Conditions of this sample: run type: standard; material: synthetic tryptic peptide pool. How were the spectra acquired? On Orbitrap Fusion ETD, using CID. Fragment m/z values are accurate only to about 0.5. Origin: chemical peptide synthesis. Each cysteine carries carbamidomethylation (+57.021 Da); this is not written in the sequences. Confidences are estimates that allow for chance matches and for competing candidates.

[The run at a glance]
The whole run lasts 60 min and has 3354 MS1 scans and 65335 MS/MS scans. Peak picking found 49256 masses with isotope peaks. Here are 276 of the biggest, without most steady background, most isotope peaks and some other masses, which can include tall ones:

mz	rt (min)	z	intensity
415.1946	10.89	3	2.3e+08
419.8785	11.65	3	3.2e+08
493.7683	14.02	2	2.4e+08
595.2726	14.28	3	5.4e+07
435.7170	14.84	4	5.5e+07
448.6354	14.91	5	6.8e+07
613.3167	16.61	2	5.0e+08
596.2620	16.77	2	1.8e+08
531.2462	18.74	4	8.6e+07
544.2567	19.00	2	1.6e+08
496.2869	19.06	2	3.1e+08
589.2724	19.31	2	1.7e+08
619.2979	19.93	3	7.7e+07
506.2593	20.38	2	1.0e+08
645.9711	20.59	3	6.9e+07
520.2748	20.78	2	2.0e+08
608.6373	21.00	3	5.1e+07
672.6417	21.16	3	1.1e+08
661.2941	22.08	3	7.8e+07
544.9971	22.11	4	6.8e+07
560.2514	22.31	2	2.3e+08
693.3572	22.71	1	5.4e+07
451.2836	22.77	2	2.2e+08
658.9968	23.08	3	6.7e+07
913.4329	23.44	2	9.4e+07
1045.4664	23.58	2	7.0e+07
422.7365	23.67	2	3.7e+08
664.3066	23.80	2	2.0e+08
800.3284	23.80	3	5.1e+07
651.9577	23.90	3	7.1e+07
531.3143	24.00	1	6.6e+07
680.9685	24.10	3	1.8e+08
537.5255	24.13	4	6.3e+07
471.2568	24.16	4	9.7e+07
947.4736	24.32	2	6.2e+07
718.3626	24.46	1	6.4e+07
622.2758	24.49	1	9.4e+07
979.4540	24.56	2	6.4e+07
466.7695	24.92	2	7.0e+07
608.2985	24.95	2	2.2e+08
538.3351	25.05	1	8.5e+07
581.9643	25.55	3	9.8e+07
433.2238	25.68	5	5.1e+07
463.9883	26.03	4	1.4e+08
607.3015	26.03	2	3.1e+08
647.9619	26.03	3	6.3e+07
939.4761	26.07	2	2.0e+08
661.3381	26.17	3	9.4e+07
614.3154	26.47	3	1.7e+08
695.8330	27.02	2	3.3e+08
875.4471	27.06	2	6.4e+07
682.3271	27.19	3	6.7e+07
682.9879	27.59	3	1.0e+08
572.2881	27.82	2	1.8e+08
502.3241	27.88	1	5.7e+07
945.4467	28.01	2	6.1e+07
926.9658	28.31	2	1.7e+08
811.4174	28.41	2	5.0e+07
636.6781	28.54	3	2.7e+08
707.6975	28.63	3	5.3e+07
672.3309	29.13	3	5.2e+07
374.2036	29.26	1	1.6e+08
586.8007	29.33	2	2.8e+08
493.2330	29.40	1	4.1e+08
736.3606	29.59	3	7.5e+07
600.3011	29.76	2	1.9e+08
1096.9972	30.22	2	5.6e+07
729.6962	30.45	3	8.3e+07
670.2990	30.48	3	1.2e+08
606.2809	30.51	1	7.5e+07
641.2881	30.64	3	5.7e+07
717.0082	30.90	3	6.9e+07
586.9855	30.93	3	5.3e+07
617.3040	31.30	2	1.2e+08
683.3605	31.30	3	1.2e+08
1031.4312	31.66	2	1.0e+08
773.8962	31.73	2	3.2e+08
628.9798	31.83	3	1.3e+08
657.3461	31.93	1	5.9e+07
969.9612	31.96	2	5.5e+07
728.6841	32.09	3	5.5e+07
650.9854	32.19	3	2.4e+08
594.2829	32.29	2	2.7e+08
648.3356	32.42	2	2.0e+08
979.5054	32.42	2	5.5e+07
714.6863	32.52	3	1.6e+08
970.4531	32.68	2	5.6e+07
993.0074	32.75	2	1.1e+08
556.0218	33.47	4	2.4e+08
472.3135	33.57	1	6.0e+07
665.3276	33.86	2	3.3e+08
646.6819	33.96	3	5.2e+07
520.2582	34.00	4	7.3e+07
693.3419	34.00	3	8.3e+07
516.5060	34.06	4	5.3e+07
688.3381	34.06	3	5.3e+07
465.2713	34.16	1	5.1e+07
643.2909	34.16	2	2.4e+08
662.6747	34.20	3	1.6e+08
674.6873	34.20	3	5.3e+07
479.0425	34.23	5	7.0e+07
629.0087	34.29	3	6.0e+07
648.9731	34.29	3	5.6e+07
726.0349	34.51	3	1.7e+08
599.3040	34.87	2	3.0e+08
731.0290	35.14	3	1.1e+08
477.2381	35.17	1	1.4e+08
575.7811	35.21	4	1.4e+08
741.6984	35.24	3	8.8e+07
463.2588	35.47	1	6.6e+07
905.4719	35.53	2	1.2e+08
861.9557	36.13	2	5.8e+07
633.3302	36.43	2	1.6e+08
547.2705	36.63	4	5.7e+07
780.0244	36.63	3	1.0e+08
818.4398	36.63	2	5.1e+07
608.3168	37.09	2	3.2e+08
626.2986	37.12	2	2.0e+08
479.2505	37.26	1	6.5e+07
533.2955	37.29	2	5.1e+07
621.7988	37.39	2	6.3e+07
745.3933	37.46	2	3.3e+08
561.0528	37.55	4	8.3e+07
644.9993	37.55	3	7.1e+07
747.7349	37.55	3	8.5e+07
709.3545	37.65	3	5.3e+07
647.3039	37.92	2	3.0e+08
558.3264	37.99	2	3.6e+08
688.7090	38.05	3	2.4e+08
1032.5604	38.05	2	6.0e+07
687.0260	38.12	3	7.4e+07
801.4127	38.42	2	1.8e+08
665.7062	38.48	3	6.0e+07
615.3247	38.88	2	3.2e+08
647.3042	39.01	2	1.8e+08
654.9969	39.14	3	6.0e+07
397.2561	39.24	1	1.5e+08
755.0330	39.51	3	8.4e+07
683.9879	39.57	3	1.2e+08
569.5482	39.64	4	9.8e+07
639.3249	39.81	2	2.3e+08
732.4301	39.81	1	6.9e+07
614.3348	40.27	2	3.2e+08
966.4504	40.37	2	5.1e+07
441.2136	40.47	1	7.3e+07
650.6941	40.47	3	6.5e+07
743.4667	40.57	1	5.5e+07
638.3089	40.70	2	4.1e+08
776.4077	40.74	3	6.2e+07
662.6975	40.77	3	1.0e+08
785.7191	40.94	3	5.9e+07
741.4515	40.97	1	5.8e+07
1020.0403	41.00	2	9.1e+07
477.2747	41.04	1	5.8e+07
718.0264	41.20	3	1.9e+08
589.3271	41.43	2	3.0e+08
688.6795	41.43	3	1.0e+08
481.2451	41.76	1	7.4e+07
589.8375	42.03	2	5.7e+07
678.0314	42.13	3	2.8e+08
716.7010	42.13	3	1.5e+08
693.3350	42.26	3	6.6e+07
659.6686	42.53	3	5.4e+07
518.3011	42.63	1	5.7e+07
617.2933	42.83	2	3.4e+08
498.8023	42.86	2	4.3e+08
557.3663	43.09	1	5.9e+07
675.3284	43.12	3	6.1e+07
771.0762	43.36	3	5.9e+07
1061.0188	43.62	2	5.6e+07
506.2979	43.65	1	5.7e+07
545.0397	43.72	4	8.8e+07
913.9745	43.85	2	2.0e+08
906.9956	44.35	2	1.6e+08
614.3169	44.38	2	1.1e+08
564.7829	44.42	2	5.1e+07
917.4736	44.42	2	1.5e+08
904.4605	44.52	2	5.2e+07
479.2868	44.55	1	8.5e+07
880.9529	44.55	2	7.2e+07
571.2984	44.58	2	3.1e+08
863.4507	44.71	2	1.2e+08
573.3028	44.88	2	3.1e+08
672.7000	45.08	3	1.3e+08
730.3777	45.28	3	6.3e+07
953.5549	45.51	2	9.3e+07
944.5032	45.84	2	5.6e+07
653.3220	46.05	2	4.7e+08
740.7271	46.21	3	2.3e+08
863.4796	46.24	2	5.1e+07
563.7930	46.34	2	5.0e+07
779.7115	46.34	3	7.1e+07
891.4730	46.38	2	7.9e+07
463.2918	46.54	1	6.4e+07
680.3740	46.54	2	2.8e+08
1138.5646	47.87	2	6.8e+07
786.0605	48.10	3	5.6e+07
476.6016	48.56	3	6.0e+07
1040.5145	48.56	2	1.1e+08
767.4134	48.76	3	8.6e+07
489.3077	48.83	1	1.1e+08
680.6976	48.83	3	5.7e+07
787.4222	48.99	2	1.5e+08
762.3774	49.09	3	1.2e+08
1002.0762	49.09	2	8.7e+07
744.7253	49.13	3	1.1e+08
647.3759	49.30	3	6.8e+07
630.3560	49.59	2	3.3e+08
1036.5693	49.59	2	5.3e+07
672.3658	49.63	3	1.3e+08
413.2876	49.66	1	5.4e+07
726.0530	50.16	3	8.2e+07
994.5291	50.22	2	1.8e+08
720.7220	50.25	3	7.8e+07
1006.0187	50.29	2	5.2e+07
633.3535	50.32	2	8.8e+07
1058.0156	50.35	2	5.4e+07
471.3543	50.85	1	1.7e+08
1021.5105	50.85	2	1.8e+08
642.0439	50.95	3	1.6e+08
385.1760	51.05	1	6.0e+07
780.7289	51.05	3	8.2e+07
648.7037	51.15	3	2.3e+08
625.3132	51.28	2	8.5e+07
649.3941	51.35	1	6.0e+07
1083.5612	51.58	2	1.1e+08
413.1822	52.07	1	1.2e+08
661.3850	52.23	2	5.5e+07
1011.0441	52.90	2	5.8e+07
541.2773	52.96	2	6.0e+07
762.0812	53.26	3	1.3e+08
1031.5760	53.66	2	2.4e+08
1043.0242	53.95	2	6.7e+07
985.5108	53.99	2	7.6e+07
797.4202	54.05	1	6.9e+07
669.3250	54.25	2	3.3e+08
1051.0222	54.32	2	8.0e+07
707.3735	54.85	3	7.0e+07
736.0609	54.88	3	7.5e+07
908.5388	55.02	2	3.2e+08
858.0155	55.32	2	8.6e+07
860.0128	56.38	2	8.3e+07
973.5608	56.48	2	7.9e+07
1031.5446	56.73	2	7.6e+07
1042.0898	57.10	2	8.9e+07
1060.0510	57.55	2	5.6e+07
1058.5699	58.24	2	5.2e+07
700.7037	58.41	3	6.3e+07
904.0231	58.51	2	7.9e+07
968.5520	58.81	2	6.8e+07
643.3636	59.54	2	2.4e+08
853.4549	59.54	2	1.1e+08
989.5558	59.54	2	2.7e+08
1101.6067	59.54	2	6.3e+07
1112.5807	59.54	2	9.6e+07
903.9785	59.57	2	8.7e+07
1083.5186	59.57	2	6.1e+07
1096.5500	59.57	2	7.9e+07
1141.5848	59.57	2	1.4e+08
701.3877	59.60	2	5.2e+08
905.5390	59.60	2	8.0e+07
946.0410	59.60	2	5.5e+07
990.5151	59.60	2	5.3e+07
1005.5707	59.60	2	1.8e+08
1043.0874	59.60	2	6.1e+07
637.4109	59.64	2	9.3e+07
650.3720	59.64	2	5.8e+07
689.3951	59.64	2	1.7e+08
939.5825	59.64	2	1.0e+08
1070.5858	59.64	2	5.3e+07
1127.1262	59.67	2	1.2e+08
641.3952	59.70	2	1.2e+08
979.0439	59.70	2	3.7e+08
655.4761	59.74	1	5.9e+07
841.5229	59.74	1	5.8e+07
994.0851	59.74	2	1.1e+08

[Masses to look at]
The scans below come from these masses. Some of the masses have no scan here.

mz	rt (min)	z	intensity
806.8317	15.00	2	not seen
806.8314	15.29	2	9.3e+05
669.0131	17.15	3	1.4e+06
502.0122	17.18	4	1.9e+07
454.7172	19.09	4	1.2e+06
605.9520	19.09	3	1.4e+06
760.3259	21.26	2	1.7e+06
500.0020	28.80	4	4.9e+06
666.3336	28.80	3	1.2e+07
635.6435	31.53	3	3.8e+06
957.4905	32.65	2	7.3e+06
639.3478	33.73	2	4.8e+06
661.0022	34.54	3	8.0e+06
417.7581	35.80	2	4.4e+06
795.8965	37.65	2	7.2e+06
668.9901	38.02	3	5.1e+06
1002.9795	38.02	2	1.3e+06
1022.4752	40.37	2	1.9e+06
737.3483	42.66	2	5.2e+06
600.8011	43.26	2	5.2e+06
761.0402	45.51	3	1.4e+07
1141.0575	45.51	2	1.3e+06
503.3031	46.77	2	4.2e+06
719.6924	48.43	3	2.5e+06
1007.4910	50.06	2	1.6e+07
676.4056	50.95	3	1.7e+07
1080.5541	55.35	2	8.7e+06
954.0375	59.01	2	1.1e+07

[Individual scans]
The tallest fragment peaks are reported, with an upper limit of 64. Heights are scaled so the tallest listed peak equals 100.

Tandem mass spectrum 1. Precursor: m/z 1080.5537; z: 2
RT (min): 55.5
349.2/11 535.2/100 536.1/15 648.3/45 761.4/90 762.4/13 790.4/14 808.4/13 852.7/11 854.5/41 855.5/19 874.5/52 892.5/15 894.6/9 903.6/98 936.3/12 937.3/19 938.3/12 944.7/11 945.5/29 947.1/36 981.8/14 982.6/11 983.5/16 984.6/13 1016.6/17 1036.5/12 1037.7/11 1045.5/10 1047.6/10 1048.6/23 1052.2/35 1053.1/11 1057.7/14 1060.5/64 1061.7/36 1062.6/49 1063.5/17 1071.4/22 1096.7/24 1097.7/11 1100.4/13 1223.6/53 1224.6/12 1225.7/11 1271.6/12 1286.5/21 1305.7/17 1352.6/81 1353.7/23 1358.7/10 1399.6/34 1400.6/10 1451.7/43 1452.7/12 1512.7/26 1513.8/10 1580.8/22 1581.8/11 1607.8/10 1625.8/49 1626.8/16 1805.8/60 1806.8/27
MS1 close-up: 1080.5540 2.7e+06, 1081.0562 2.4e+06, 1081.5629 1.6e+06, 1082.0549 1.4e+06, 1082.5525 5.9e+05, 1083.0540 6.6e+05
Peak annotations: y5 535.2, y15++ 903.6, y7 761.4, y11 1352.6, y9 1060.5, y15 1805.8, y10 1223.6, y8 874.5, b14 1625.8, y6 648.3, y12 1451.7, y16++ 947.1, y18++ 1052.2, b12 1399.6, y15 isotope 1806.8, b13 1512.7, y11 isotope 1353.7, y13 1580.8, precursor-H2O++ 1071.4, b11 1286.5, b9 937.3, b14 isotope 1626.8, y5 isotope 536.1, b8-H2O 790.4, b8 808.4, y7 isotope 762.4, b10 1100.4, y12 isotope 1452.7, b9 isotope 938.3, y10 isotope 1224.6, y3 349.2, y13 isotope 1581.8, b12 isotope 1400.6, b13 isotope 1513.8, b14-H2O 1607.8
Putative IDs: {"GPLSPQEVEYWILIGESSR": "99%"}

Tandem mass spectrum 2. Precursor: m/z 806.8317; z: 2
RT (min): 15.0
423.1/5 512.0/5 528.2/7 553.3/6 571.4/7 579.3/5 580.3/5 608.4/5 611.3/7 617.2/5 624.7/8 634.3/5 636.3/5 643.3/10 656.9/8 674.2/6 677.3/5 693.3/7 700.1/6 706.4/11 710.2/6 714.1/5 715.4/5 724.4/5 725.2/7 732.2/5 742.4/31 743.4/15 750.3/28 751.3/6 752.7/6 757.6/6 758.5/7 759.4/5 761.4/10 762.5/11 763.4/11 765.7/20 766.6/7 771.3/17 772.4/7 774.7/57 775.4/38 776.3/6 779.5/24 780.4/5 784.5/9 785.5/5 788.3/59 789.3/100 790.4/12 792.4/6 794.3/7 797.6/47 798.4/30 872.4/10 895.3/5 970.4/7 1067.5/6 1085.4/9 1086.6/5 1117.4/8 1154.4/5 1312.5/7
Peak annotations: precursor-H2O++ 797.6, y13++ 706.4, y5 643.3, b11 1085.4, y12++ 656.9, y6 758.5, y12 1312.5, b10 970.4, y7 895.3, y3-H2O 423.1, b11 isotope 1086.6
Putative IDs: {"SNVGTSGDHDDSFM(ox)K": "99%"}

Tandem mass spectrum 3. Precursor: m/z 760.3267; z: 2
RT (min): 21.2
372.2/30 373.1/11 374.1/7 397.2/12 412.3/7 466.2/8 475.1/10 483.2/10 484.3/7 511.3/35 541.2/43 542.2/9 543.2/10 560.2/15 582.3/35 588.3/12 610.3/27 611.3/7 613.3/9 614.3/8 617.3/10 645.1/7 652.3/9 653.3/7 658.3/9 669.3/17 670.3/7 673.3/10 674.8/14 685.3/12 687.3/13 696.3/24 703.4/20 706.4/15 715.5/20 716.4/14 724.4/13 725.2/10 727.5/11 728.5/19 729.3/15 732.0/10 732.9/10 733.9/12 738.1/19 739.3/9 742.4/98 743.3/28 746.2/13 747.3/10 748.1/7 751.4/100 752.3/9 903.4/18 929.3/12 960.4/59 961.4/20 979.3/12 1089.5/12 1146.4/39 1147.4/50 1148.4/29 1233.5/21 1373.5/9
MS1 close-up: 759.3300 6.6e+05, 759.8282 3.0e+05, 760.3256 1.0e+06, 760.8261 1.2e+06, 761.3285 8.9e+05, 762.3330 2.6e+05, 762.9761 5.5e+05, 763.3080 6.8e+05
Peak annotations: precursor-H2O++ 751.4, y9 960.4, y5 541.2, y11 1146.4, y12 1233.5, y14++ 703.4, y8 903.4, y6 669.3, b6 560.2, y13++ 674.8, b8-H2O 746.2, y3 397.2, b10 979.3, y10 1089.5, b6-NH3 543.2, b7 or y12++ 617.3, y6-NH3 652.3, b14 1373.5, y4-H2O 466.2, y6 isotope 670.3, b4 374.1
Putative IDs: {"NGDSGEGFSQGSHLQ": "99%"}

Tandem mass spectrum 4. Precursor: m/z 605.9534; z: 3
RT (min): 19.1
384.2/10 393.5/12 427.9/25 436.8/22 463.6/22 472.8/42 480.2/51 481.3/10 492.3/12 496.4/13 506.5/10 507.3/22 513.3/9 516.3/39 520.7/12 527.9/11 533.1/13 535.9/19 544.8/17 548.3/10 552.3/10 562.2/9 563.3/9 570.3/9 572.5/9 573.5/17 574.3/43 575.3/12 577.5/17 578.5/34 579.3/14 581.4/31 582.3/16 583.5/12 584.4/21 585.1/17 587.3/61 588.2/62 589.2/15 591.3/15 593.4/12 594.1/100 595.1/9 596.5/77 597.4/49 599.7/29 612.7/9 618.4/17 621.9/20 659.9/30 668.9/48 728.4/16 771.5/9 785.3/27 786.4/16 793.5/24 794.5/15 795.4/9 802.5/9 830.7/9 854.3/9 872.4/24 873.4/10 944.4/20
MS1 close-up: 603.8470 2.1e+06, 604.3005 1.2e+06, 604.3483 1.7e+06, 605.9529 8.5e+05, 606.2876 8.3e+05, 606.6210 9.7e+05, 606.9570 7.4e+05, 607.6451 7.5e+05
Peak annotations: y5 480.2, b13++ 668.9, b5 574.3, y6 581.4, b13-H2O++ 659.9, y8 785.3, y9 872.4, y9++ 436.8, y13++ 621.9, b9 944.4, y12++ 573.5, b11++ 544.8, b12++ 618.4, y7 728.4, y6 isotope 582.3, b5 isotope 575.3, y5 isotope 481.3, b16++ 802.5
Putative IDs: {"SLHHVPDSASGM(ox)TPGLGH": "99%"}

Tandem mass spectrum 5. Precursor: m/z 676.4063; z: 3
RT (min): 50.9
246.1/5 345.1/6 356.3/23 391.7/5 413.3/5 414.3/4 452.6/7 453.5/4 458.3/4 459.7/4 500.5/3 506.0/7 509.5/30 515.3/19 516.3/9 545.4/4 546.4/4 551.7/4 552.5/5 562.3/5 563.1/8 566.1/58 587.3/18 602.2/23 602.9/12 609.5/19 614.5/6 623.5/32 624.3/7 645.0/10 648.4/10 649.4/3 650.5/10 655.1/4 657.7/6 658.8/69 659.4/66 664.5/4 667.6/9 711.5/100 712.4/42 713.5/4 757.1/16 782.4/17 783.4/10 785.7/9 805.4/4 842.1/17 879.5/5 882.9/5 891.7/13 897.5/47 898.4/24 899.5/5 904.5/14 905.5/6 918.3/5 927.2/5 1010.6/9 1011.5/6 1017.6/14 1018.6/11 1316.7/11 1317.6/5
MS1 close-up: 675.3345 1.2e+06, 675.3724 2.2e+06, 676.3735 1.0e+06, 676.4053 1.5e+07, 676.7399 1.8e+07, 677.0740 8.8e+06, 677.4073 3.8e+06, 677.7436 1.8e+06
Peak annotations: y7 711.5, b12++ 658.8, b10++ 566.1, y9 897.5, y7 isotope 712.4, b11++ 623.5, b9++ 509.5, y9 isotope 898.4, y7++ 356.3, y5 515.3, b16++ 842.1, y8 782.4, b14++ 757.1, b9 1017.6, b8 904.5, b17++ 891.7, y12-H2O++ 602.9, b9 isotope 1018.6, b12 1316.7, y8 isotope 783.4, y10 1010.6, b15++ 785.7, y10++ 506.0, y3 345.1, y10 isotope 1011.5, b8 isotope 905.5, b18++ 927.2, y8++ 391.7, y2 246.1, y11++ 562.3, b12 isotope 1317.6, y9-H2O 879.5, y4 458.3, b7 805.4
Putative IDs: {"VIHINEVVLLDAPVGLVAR": "99%"}

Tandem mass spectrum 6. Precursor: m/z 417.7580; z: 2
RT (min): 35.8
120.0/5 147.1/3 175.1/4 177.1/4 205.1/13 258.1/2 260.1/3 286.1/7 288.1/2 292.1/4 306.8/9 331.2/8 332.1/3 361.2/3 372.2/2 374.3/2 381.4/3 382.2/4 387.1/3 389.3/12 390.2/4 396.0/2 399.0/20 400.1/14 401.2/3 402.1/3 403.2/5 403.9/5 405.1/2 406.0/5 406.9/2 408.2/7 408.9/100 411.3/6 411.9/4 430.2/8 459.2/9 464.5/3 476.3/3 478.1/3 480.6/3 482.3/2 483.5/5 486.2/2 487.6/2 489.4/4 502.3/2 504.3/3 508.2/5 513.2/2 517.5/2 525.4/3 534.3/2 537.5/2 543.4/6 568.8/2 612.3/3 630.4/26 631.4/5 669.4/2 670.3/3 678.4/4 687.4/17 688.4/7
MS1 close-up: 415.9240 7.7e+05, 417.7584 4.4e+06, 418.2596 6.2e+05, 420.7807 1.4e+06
Peak annotations: precursor-H2O++ 408.9, y6 630.4, y7 687.4, b2 205.1, y6-H2O++ 306.8, y3 331.2, y4 430.2, y5 543.4, y6 isotope 631.4, b3 292.1, a2 177.1, b5 504.3, y1 147.1, y2 260.1, y7-H2O 669.4, b5-H2O 486.2
Putative IDs: {"FGSLVALK": "99%"}

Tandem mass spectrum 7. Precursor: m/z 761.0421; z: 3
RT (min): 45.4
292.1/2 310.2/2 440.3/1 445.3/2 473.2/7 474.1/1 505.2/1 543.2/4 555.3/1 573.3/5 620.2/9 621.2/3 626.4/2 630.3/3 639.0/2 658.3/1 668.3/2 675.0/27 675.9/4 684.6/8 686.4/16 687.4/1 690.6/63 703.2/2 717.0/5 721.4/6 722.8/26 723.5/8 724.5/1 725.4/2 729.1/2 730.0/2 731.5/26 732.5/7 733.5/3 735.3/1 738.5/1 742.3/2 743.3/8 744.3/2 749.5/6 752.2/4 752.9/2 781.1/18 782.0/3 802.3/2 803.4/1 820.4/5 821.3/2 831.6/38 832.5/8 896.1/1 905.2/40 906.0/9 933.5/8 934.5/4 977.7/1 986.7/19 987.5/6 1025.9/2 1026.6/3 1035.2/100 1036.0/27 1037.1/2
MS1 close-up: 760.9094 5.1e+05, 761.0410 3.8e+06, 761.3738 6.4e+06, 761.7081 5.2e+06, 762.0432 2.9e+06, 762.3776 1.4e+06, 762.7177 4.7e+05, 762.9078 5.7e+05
Peak annotations: y17++ 1035.2, y17+++ 690.6, y15++ 905.2, y14++ 831.6, y11++ 675.0, y12++ 731.5, y16++ 986.7, y13++ 781.1, b5 620.2, b8 933.5, b4 473.2, b6 721.4, b7 820.4, b8 isotope 934.5, b5 isotope 621.2, b3 310.2, b7-H2O 802.3, b7 isotope 821.3, b6-H2O 703.2, b4 isotope 474.1, b7-H2O isotope 803.4
Putative IDs: {"DPPYFTVLPGWEYRQEAGR": "99%"}

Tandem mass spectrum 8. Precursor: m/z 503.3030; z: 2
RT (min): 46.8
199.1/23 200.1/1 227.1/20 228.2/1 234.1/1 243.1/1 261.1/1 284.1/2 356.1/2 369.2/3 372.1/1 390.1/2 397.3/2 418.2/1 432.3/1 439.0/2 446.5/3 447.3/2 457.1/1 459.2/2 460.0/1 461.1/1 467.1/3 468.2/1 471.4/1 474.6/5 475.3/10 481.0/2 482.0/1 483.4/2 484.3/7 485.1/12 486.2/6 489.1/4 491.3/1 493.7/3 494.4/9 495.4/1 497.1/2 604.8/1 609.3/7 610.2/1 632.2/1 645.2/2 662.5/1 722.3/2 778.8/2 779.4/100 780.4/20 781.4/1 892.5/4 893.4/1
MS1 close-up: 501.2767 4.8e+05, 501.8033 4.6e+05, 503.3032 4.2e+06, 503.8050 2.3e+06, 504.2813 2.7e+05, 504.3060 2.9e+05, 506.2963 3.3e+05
Peak annotations: y7 779.4, a2 199.1, y7 isotope 780.4, b2 227.1, y5 609.3, a5 484.3, y8 892.5, a4 369.2, b4 397.3, b3 284.1, y6 722.3, y5 isotope 610.2, y8 isotope 893.4
Putative IDs: {"IIGIDFLSK": "99%"}

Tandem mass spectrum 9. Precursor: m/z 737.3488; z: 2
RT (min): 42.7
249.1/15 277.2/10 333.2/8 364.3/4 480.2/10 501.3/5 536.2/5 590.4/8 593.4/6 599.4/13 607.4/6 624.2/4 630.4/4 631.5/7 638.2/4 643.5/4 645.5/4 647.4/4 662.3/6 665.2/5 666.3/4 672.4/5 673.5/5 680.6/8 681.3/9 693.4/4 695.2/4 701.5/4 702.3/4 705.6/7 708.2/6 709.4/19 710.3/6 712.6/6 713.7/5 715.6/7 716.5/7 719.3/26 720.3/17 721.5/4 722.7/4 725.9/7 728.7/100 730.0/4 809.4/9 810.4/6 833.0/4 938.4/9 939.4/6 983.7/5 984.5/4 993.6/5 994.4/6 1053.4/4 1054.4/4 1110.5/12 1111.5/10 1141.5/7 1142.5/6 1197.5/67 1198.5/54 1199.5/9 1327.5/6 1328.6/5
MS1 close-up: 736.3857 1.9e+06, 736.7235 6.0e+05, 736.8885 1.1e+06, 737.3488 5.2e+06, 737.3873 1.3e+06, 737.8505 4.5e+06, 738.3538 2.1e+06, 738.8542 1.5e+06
Peak annotations: precursor-H2O++ 728.7, y10 1197.5, y10 isotope 1198.5, a2 249.1, y10++ 599.4, y9 1110.5, y9 isotope 1111.5, b2 277.2, y3 480.2, y6 809.4, y7 938.4, y11++ 680.6, y2 333.2, b10 1141.5, y5 708.2, y7 isotope 939.4, y4 593.4, y6 isotope 810.4, b9 994.4, b11 1327.5, b10 isotope 1142.5, b6 665.2, b11 isotope 1328.6, b5 536.2, y8 1053.4, b3 364.3
Putative IDs: {"LYSGDETDLFWK": "99%"}

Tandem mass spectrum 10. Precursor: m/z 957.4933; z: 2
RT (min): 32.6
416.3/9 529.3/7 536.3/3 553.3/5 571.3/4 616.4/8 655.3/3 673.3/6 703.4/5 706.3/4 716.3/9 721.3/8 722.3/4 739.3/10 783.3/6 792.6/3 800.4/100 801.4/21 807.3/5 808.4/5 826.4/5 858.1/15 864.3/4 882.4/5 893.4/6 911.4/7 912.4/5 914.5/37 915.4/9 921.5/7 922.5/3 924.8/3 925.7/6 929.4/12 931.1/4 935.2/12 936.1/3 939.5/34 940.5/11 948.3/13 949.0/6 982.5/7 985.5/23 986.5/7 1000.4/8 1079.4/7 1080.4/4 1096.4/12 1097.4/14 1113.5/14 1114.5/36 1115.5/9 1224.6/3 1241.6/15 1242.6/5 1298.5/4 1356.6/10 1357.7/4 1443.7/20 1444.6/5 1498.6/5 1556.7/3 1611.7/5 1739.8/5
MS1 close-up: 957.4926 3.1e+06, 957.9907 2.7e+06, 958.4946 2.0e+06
Peak annotations: y7 800.4, y8 914.5, b11 1114.5, y9 985.5, y13 1443.7, y11 1241.6, y16++ 858.1, y10 1113.5, b11-NH3 1097.4, precursor-H2O++ 948.3, b9 929.4, b11-H2O 1096.4, y12 1356.6, y8 isotope 915.4, y3 416.3, b11 isotope 1115.5, y5 616.4, b10 1000.4, b10-H2O 982.5, y4 529.3, b9-H2O 911.4, y9 isotope 986.5, b7 673.3, b8-H2O 783.3, y13 isotope 1444.6, y6 703.4, b17 1739.8, y11 isotope 1242.6, b16 1611.7, b15 1498.6, b13 1298.5, b7-H2O 655.3, y11-NH3 1224.6, y14 1556.7
Putative IDs: {"AQGTLSDQQANPSSLLQR": "90%"}

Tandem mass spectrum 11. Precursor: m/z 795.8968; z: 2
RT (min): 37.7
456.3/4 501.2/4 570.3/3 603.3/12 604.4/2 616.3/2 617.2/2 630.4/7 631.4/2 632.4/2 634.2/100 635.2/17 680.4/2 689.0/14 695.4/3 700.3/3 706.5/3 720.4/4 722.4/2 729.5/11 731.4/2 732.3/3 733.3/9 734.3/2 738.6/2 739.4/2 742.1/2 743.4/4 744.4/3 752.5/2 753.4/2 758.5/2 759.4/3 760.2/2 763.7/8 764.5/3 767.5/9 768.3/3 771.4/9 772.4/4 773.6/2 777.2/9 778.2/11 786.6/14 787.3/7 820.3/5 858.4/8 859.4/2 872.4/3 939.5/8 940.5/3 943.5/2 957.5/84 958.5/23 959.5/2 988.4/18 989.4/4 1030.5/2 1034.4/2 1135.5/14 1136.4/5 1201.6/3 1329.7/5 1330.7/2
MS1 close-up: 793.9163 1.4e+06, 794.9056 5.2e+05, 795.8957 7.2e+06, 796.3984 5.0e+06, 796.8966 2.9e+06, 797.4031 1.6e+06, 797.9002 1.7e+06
Peak annotations: y6 634.2, b9 957.5, b9 isotope 958.5, y10 988.4, y6 isotope 635.2, precursor-H2O++ 786.6, y11 1135.5, y13++ 689.0, b5 603.3, b14++ 729.5, y7 733.3, b7 771.4, b9-H2O 939.5, b8 858.4, y8 820.3, y11 isotope 1136.4, b13 1329.7, y10 isotope 989.4, b4 456.3, b7 isotope 772.4, a7 743.4, b11 1201.6, b6 700.3, b13 isotope 1330.7, y7 isotope 734.3, b7-H2O 753.4, b5 isotope 604.4, b8 isotope 859.4
Putative IDs: {"VDLKFPASVPM(ox)GAQD": "99%"}

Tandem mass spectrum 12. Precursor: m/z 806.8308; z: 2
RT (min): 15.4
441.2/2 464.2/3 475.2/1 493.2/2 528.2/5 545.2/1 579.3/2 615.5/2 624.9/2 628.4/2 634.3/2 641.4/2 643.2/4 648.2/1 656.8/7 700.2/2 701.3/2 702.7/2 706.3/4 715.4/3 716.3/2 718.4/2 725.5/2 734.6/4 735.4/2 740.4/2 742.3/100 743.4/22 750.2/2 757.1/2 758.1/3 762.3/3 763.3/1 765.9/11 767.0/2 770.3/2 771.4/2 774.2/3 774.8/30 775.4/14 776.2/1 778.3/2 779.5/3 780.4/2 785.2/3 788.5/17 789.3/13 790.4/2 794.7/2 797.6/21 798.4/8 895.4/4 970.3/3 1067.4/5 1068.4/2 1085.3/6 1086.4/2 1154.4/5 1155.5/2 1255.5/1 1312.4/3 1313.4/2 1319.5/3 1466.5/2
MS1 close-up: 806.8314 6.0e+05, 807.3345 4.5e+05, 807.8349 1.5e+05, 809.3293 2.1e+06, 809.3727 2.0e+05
Same precursor as scan 2 and at about the same time. Shared peaks include that scan's b10, b11, y5, y7, y12, y12++ and y13++.
Peak annotations: precursor-H2O++ 797.6, y12++ 656.8, b11 1085.3, y5 643.2, y7 895.4, y13++ 706.3, y12 1312.4, b10 970.3, b13 1319.5, b14 1466.5, b11 isotope 1086.4, b8 718.4, y12 isotope 1313.4
Putative IDs: {"SNVGTSGDHDDSFM(ox)K": "99%"}

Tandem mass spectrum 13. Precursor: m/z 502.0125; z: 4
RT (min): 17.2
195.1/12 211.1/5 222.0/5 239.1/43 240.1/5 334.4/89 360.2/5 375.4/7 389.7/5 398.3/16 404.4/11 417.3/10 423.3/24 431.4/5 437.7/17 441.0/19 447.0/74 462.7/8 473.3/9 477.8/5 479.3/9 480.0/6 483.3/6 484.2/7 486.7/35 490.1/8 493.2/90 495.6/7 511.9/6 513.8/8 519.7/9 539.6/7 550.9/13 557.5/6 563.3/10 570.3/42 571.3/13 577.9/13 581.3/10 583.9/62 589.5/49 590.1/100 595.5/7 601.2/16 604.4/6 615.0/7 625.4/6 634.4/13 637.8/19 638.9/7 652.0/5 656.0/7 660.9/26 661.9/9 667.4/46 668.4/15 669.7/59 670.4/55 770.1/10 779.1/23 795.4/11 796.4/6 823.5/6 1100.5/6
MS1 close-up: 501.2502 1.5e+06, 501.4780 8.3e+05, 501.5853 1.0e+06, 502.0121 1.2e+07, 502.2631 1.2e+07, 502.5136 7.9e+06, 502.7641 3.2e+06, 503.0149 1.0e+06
Peak annotations: y17+++ 590.1, y6++ 334.4, b13+++ 447.0, b13++ 669.7, y6 667.4, b2 239.1, y5 570.3, b13-H2O++ 660.9, b12+++ 423.3, y15++ 779.1, y8++ or b11-H2O+++ 398.3, y6 isotope 668.4, b12++ 634.4, y5 isotope 571.3, b11+++ 404.4, y8 795.4, y15-H2O++ 770.1, b14+++ 479.3, y4 473.3, y15+++ 519.7, y10-H2O++ 483.3, b12-H2O++ 625.4, y12++ 604.4, b16++ 823.5, y8 isotope 796.4, y3 360.2, a2 211.1
Putative IDs: {"THPLPHDSHTSGAPPLVNK": "99%"}

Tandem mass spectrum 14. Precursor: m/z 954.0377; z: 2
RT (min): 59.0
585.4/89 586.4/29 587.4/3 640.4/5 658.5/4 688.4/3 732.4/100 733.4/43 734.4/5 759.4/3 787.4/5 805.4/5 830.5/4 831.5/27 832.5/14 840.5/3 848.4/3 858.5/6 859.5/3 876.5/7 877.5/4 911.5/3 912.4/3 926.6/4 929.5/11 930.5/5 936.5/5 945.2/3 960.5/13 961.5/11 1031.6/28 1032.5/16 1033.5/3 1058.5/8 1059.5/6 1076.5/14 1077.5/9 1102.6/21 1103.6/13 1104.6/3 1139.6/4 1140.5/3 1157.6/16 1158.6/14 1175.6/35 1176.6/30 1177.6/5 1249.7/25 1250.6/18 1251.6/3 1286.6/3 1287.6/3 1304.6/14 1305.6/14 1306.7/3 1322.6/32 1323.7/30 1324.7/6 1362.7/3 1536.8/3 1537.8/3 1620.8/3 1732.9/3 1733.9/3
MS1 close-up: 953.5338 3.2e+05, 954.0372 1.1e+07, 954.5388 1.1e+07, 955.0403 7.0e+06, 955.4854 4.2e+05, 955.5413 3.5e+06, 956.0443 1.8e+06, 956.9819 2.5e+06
Peak annotations: y6 732.4, y5 585.4, y6 isotope 733.4, b12 1175.6, b13 1322.6, b12 isotope 1176.6, b13 isotope 1323.7, y5 isotope 586.4, y9 1031.6, y7 831.5, y11 1249.7, y10 1102.6, y11 isotope 1250.6, b12-H2O 1157.6, y9 isotope 1032.5, b11 1076.5, b13-H2O 1304.6, y7 isotope 832.5, b12-H2O isotope 1158.6, b13-H2O isotope 1305.6, y8 960.5, y10 isotope 1103.6, b10-H2O 929.5, b11 isotope 1077.5, b11-H2O 1058.5, b9 876.5, b9-H2O 858.5, b11-H2O isotope 1059.5, b8 805.4, b7-H2O 640.4, b8-H2O 787.4, b7 658.5, b9 isotope 877.5, b17 isotope 1733.9, precursor-H2O++ 945.2, y14 1536.8, y12 1362.7, b17 1732.9, y14 isotope 1537.8
Putative IDs: {"VSALSSLFAAEVFPTVIR": "99%"}

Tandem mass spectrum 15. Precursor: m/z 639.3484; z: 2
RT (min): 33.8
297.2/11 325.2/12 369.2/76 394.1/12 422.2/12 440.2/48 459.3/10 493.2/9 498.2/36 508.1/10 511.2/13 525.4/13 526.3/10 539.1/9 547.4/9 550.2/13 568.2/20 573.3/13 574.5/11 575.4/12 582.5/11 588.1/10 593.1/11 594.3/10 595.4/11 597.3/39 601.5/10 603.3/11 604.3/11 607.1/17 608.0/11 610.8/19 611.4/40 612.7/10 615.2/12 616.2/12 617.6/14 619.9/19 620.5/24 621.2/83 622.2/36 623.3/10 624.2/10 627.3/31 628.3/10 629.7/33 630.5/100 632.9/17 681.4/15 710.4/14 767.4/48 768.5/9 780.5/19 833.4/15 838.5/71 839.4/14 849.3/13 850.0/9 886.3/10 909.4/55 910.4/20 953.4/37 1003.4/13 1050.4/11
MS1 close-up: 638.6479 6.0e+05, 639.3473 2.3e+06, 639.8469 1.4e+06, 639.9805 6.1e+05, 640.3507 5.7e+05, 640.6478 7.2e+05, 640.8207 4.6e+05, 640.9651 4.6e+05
Peak annotations: precursor-H2O++ 630.5, y3 369.2, y8 838.5, b10 909.4, b5 440.2, y7 767.4, y5 597.3, y9 953.4, y4 498.2, b10 isotope 910.4, b7 568.2, b9 780.5, b8 681.4, y8 isotope 839.4, y6 710.4, b7-H2O 550.2, b6 511.2, b5-H2O 422.2, b4 325.2, a4 297.2, y7 isotope 768.5, b6-H2O 493.2
Putative IDs: {"PGGLDAGLVEPPR": "99%"}

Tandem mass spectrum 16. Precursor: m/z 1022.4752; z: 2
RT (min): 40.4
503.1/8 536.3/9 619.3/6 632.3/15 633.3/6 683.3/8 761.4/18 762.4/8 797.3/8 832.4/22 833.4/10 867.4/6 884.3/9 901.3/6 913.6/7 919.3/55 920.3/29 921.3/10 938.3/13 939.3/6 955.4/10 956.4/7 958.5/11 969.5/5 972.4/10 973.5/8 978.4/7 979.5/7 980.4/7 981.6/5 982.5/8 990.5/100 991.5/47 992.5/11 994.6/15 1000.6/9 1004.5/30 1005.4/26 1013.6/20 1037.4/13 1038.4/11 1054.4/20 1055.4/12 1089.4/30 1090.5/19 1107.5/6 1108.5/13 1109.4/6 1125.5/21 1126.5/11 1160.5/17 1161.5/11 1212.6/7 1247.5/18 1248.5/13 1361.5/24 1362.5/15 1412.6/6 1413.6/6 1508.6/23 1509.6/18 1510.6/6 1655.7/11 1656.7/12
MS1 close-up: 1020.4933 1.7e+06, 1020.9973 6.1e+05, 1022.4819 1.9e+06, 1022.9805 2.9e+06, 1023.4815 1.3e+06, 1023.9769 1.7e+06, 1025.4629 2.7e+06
Peak annotations: y9 990.5, y8 919.3, y9 isotope 991.5, y10 1089.4, y8 isotope 920.3, y13 1361.5, y14 1508.6, y7 832.4, b11 1125.5, precursor-H2O++ 1013.6, b10 1054.4, y10 isotope 1090.5, y6 761.4, y14 isotope 1509.6, y12 1247.5, y11 1160.5, y13 isotope 1362.5, y5 632.3, b11-NH3 1108.5, y12 isotope 1248.5, b10-NH3 1037.4, b9-NH3 938.3, b10 isotope 1055.4, y15 isotope 1656.7, b11 isotope 1126.5, y11 isotope 1161.5, b10-NH3 isotope 1038.4, y15 1655.7, y7 isotope 833.4, b9 955.4, y9-H2O 972.4, b5 536.3, b8 884.3, y6 isotope 762.4, y4 503.1, b6 683.3, b7 797.3, y17++ 913.6, b9 isotope 956.4, b12 1212.6, b9-NH3 isotope 939.3, b8-NH3 867.4, y5 isotope 633.3, b11-H2O 1107.5, b14 1412.6, b14 isotope 1413.6, y8-H2O 901.3, b11-NH3 isotope 1109.4
Putative IDs: {"AM(ox)VAFFNSAVASAEEEQAR": "99%"}

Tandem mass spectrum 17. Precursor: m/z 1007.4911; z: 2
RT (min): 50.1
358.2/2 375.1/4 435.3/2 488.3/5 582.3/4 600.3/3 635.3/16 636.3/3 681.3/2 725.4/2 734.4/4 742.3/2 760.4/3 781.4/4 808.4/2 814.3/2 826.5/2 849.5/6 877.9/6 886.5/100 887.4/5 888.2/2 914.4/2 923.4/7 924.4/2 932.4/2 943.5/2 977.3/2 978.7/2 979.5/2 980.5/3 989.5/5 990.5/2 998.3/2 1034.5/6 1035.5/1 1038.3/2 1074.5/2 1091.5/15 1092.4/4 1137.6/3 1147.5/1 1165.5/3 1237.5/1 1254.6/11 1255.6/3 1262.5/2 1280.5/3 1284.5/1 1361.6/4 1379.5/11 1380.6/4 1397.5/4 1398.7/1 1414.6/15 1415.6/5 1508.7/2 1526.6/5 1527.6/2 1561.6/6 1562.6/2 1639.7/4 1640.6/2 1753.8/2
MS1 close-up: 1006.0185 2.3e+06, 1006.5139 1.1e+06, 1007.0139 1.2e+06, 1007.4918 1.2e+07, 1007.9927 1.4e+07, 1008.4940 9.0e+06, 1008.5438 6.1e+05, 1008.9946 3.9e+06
Peak annotations: y15++ 886.5, y5 635.3, y10 1091.5, y12 1414.6, b12 1379.5, y11 1254.6, b7 923.4, y9 1034.5, y13 1561.6, y7 849.5, y12 isotope 1415.6, y4 488.3, b13 1526.6, b14 1639.7, y10 isotope 1092.4, y13++ 781.4, y12-NH3 1397.5, y6 734.4, b12 isotope 1380.6, y3 375.1, b12-H2O 1361.6, b5-H2O 582.3, y5 isotope 636.3, b8 980.5, y11 isotope 1255.6, b10 1165.5, b6 760.4, a10 1137.6, b11 1280.5, b5 600.3, y13 isotope 1562.6, b11-H2O 1262.5, b14 isotope 1640.6, b7 isotope 924.4, b6-H2O 742.3, b13 isotope 1527.6, y12-NH3 isotope 1398.7, b10-H2O 1147.5, y9 isotope 1035.5
Putative IDs: {"ELPLFCYGGQDVFLNNK": "99%"}

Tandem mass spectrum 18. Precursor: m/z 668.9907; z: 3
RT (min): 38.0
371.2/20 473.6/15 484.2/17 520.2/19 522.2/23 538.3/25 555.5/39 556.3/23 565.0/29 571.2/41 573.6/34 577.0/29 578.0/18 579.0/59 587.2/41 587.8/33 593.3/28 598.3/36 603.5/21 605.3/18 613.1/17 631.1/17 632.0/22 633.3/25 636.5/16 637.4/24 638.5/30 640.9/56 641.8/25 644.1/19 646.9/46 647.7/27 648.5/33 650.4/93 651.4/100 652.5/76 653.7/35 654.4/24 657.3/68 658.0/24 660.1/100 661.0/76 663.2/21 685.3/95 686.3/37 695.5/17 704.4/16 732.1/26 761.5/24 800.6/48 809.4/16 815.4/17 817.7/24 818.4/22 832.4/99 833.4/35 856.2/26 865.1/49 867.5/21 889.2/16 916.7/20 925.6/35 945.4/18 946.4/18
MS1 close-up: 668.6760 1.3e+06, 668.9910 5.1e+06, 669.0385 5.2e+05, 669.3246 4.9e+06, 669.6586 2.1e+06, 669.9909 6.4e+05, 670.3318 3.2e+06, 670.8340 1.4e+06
Peak annotations: y7 832.4, y6 685.3, y15++ 865.1, y14++ 800.6, b10++ 587.2, y6 isotope 686.3, y5 598.3, b16++ 925.6, y7 isotope 833.4, y13++ 732.1, b13++ 761.5, precursor-H2O+++ 663.2, y3 371.2, y8 945.4, y7-NH3 815.4, y4 484.2, b12++ 704.4, y8++ or b8++ 473.6
Putative IDs: {"FEEHGKAFNLFSNITNH": "99%"}

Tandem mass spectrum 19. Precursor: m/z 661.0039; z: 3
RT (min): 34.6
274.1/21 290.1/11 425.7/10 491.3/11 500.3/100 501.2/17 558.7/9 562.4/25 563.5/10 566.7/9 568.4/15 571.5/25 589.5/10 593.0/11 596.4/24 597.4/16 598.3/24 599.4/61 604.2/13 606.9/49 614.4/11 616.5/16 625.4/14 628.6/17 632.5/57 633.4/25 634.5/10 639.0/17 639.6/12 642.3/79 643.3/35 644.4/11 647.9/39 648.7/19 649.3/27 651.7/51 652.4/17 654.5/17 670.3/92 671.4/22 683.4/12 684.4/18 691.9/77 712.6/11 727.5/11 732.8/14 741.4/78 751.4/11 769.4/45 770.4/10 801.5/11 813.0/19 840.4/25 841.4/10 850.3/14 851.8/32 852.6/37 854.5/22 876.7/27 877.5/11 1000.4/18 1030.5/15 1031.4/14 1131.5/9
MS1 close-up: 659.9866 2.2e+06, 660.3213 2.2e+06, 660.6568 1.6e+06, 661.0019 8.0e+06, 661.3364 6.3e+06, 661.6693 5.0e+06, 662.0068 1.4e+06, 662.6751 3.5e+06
Peak annotations: y4 500.3, y6 670.3, b13++ 741.4, b12++ 691.9, y5 599.4, b10++ 606.9, y7 769.4, b9++ 571.5, y8 840.4, y6 isotope 671.4, b15++ 854.5, y2 274.1, y14++ 813.0, y9 1000.4, y12++ 684.4, y4 isotope 501.2, b7 850.3, b8++ 491.3, b5 614.4, y7-H2O or b6 751.4, b7++ 425.7, y8 isotope 841.4, y7 isotope 770.4, y10++ 566.7, y10 1131.5
Putative IDs: {"NNKWAHVMCAVAVPEVR": "99%"}

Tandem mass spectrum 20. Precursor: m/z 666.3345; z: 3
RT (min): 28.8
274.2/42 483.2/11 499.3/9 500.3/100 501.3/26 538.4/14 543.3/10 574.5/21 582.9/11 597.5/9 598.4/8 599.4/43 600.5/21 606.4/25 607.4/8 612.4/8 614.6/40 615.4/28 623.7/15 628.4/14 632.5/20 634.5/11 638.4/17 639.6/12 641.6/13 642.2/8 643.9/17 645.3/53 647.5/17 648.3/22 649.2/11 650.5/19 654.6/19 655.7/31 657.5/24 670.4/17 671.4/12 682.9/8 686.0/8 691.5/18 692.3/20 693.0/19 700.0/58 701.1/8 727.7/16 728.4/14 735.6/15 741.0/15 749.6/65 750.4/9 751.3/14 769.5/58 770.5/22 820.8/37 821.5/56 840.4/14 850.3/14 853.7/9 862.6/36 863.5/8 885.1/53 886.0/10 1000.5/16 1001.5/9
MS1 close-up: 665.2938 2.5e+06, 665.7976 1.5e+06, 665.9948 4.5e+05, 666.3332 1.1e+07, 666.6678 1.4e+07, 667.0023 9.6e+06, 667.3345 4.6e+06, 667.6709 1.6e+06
Relative to scan 19, the neutral mass is about 15.99 Da heavier. Shared peaks include that scan's b7, y2, y4, y5, y6, y7, y8 and y9. Moved by the same mass, divided by the ion's charge: that scan's b8++ to 499.3, b10++ to 614.6, b12++ to 700.0, b13++ to 749.6, b15++ to 862.6.
Peak annotations: y4 500.3, b13++ 749.6, b12++ 700.0, y7 769.5, y15++ 885.1, y5 599.4, y2 274.2, b10++ 614.6, y14++ 820.8, b15++ 862.6, y4 isotope 501.3, y7 isotope 770.5, y5 isotope 600.5, y10++ 574.5, y12++ 692.3, y6 670.4, y9 1000.5, y11++ 623.7, y8 840.4, b6 751.3, b7 850.3, b4 543.3, b8++ 499.3, y9 isotope 1001.5
Putative IDs: {"NNKWAHVM(ox)CAVAVPEVR": "99%"}

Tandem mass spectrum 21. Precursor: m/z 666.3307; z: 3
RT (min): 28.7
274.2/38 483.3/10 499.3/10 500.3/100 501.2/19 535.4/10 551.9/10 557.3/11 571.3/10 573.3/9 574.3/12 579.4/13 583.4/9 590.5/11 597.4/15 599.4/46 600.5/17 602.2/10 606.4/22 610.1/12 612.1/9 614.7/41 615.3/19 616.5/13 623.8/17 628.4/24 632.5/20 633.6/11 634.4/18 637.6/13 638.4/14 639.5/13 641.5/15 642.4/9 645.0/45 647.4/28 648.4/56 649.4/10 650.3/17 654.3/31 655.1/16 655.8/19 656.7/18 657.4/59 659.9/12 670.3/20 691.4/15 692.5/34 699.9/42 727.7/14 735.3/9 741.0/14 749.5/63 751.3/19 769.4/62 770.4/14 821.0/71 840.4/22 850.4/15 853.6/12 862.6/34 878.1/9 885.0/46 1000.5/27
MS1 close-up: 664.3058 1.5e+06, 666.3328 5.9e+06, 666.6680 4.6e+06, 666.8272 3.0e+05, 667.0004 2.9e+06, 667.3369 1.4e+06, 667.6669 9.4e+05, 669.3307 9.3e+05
The same precursor as scan 20 and at about the same time. The peaks in common include scan 20's y7, y8, y9, y10++, y11++, y12++, y14++ and y15++.
Peak annotations: y4 500.3, y14++ 821.0, b13++ 749.5, y7 769.4, y5 599.4, y15++ 885.0, b12++ 699.9, b10++ 614.7, y2 274.2, b15++ 862.6, y12++ 692.5, y9 1000.5, y8 840.4, y6 670.3, y4 isotope 501.2, b6 751.3, y11++ 623.8, y5 isotope 600.5, b7 850.4, y7 isotope 770.4, b9++ 579.4, y10++ 574.3, b8++ 499.3
Putative IDs: {"NNKWAHVM(ox)CAVAVPEVR": "99%"}

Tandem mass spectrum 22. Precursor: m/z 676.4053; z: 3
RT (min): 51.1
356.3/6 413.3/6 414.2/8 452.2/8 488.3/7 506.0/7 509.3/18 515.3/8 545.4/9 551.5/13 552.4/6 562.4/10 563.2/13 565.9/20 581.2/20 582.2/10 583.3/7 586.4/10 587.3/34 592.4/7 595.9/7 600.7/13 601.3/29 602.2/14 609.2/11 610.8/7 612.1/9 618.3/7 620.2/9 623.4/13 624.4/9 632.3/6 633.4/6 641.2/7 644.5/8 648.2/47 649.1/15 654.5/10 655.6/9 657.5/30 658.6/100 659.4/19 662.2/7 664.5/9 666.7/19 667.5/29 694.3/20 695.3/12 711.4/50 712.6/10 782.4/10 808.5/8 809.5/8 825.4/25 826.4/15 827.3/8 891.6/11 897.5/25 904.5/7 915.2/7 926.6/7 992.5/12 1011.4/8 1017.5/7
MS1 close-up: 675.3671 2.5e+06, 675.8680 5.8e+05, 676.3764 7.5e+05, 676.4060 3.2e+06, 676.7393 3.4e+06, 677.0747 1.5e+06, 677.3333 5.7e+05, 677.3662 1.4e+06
Same precursor as scan 5 and at about the same time. The peaks in common include scan 5's b17++, y5, y7, y7++, y8, y9, y10++ and y11++.
Peak annotations: b12++ 658.6, y7 711.4, y9 897.5, b10++ 565.9, b9++ 509.3, b11++ 623.4, b17++ 891.6, y8 782.4, y7 isotope 712.6, y11++ 562.4, y12++ 612.1, y5 515.3, y10++ 506.0, b9 1017.5, b8 904.5, y7++ 356.3
Putative IDs: {"VIHINEVVLLDAPVGLVAR": "99%"}

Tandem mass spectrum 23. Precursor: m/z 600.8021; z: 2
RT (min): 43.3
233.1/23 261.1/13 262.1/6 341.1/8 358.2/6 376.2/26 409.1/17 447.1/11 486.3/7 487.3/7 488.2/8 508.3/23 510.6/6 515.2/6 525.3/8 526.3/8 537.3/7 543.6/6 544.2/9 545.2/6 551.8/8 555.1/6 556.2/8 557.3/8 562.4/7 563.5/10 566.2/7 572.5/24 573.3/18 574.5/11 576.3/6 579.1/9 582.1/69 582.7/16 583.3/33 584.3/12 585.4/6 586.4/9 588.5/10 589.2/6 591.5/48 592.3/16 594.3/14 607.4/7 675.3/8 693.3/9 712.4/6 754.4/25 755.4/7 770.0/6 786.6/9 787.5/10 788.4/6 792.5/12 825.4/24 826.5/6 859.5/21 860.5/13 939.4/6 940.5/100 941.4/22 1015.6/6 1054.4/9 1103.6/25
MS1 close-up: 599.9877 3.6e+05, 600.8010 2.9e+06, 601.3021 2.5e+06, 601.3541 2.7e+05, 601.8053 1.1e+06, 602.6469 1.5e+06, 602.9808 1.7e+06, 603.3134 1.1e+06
Peak annotations: y8 940.5, precursor-H2O++ 591.5, b3 376.2, y6 754.4, y9 1103.6, y7 825.4, a2 233.1, y4 508.3, y8 isotope 941.4, y3 409.1, b5 594.3, b2 261.1, b7 792.5, b4 447.1, b9 1054.4, b6 693.3, b6-H2O 675.3, y5 607.4, y6 isotope 755.4, b5-H2O 576.3, y7 isotope 826.5, y2 262.1, b3-H2O 358.2, b8 939.4
Putative IDs: {"PYDAFVVFDK": "99%"}

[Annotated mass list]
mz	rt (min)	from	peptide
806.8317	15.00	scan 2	SNVGTSGDHDDSFM(ox)K
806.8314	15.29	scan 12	SNVGTSGDHDDSFM(ox)K
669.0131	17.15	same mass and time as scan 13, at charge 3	THPLPHDSHTSGAPPLVNK
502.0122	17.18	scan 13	THPLPHDSHTSGAPPLVNK
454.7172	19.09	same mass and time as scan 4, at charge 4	SLHHVPDSASGM(ox)TPGLGH
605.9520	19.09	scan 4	SLHHVPDSASGM(ox)TPGLGH
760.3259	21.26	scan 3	NGDSGEGFSQGSHLQ
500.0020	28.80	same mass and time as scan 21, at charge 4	NNKWAHVM(ox)CAVAVPEVR
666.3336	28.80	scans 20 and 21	NNKWAHVM(ox)CAVAVPEVR
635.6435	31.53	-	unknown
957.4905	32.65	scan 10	AQGTLSDQQANPSSLLQR
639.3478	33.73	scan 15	PGGLDAGLVEPPR
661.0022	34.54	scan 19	NNKWAHVMCAVAVPEVR
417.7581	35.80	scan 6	FGSLVALK
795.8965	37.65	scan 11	VDLKFPASVPM(ox)GAQD
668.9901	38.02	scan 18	FEEHGKAFNLFSNITNH
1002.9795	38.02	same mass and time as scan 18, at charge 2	FEEHGKAFNLFSNITNH
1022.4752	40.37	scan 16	AM(ox)VAFFNSAVASAEEEQAR
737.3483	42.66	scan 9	LYSGDETDLFWK
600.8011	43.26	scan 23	PYDAFVVFDK
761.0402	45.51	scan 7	DPPYFTVLPGWEYRQEAGR
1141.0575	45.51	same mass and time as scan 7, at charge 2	DPPYFTVLPGWEYRQEAGR
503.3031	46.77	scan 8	IIGIDFLSK
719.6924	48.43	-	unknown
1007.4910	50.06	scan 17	ELPLFCYGGQDVFLNNK
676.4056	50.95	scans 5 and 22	VIHINEVVLLDAPVGLVAR
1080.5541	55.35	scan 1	GPLSPQEVEYWILIGESSR
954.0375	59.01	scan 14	VSALSSLFAAEVFPTVIR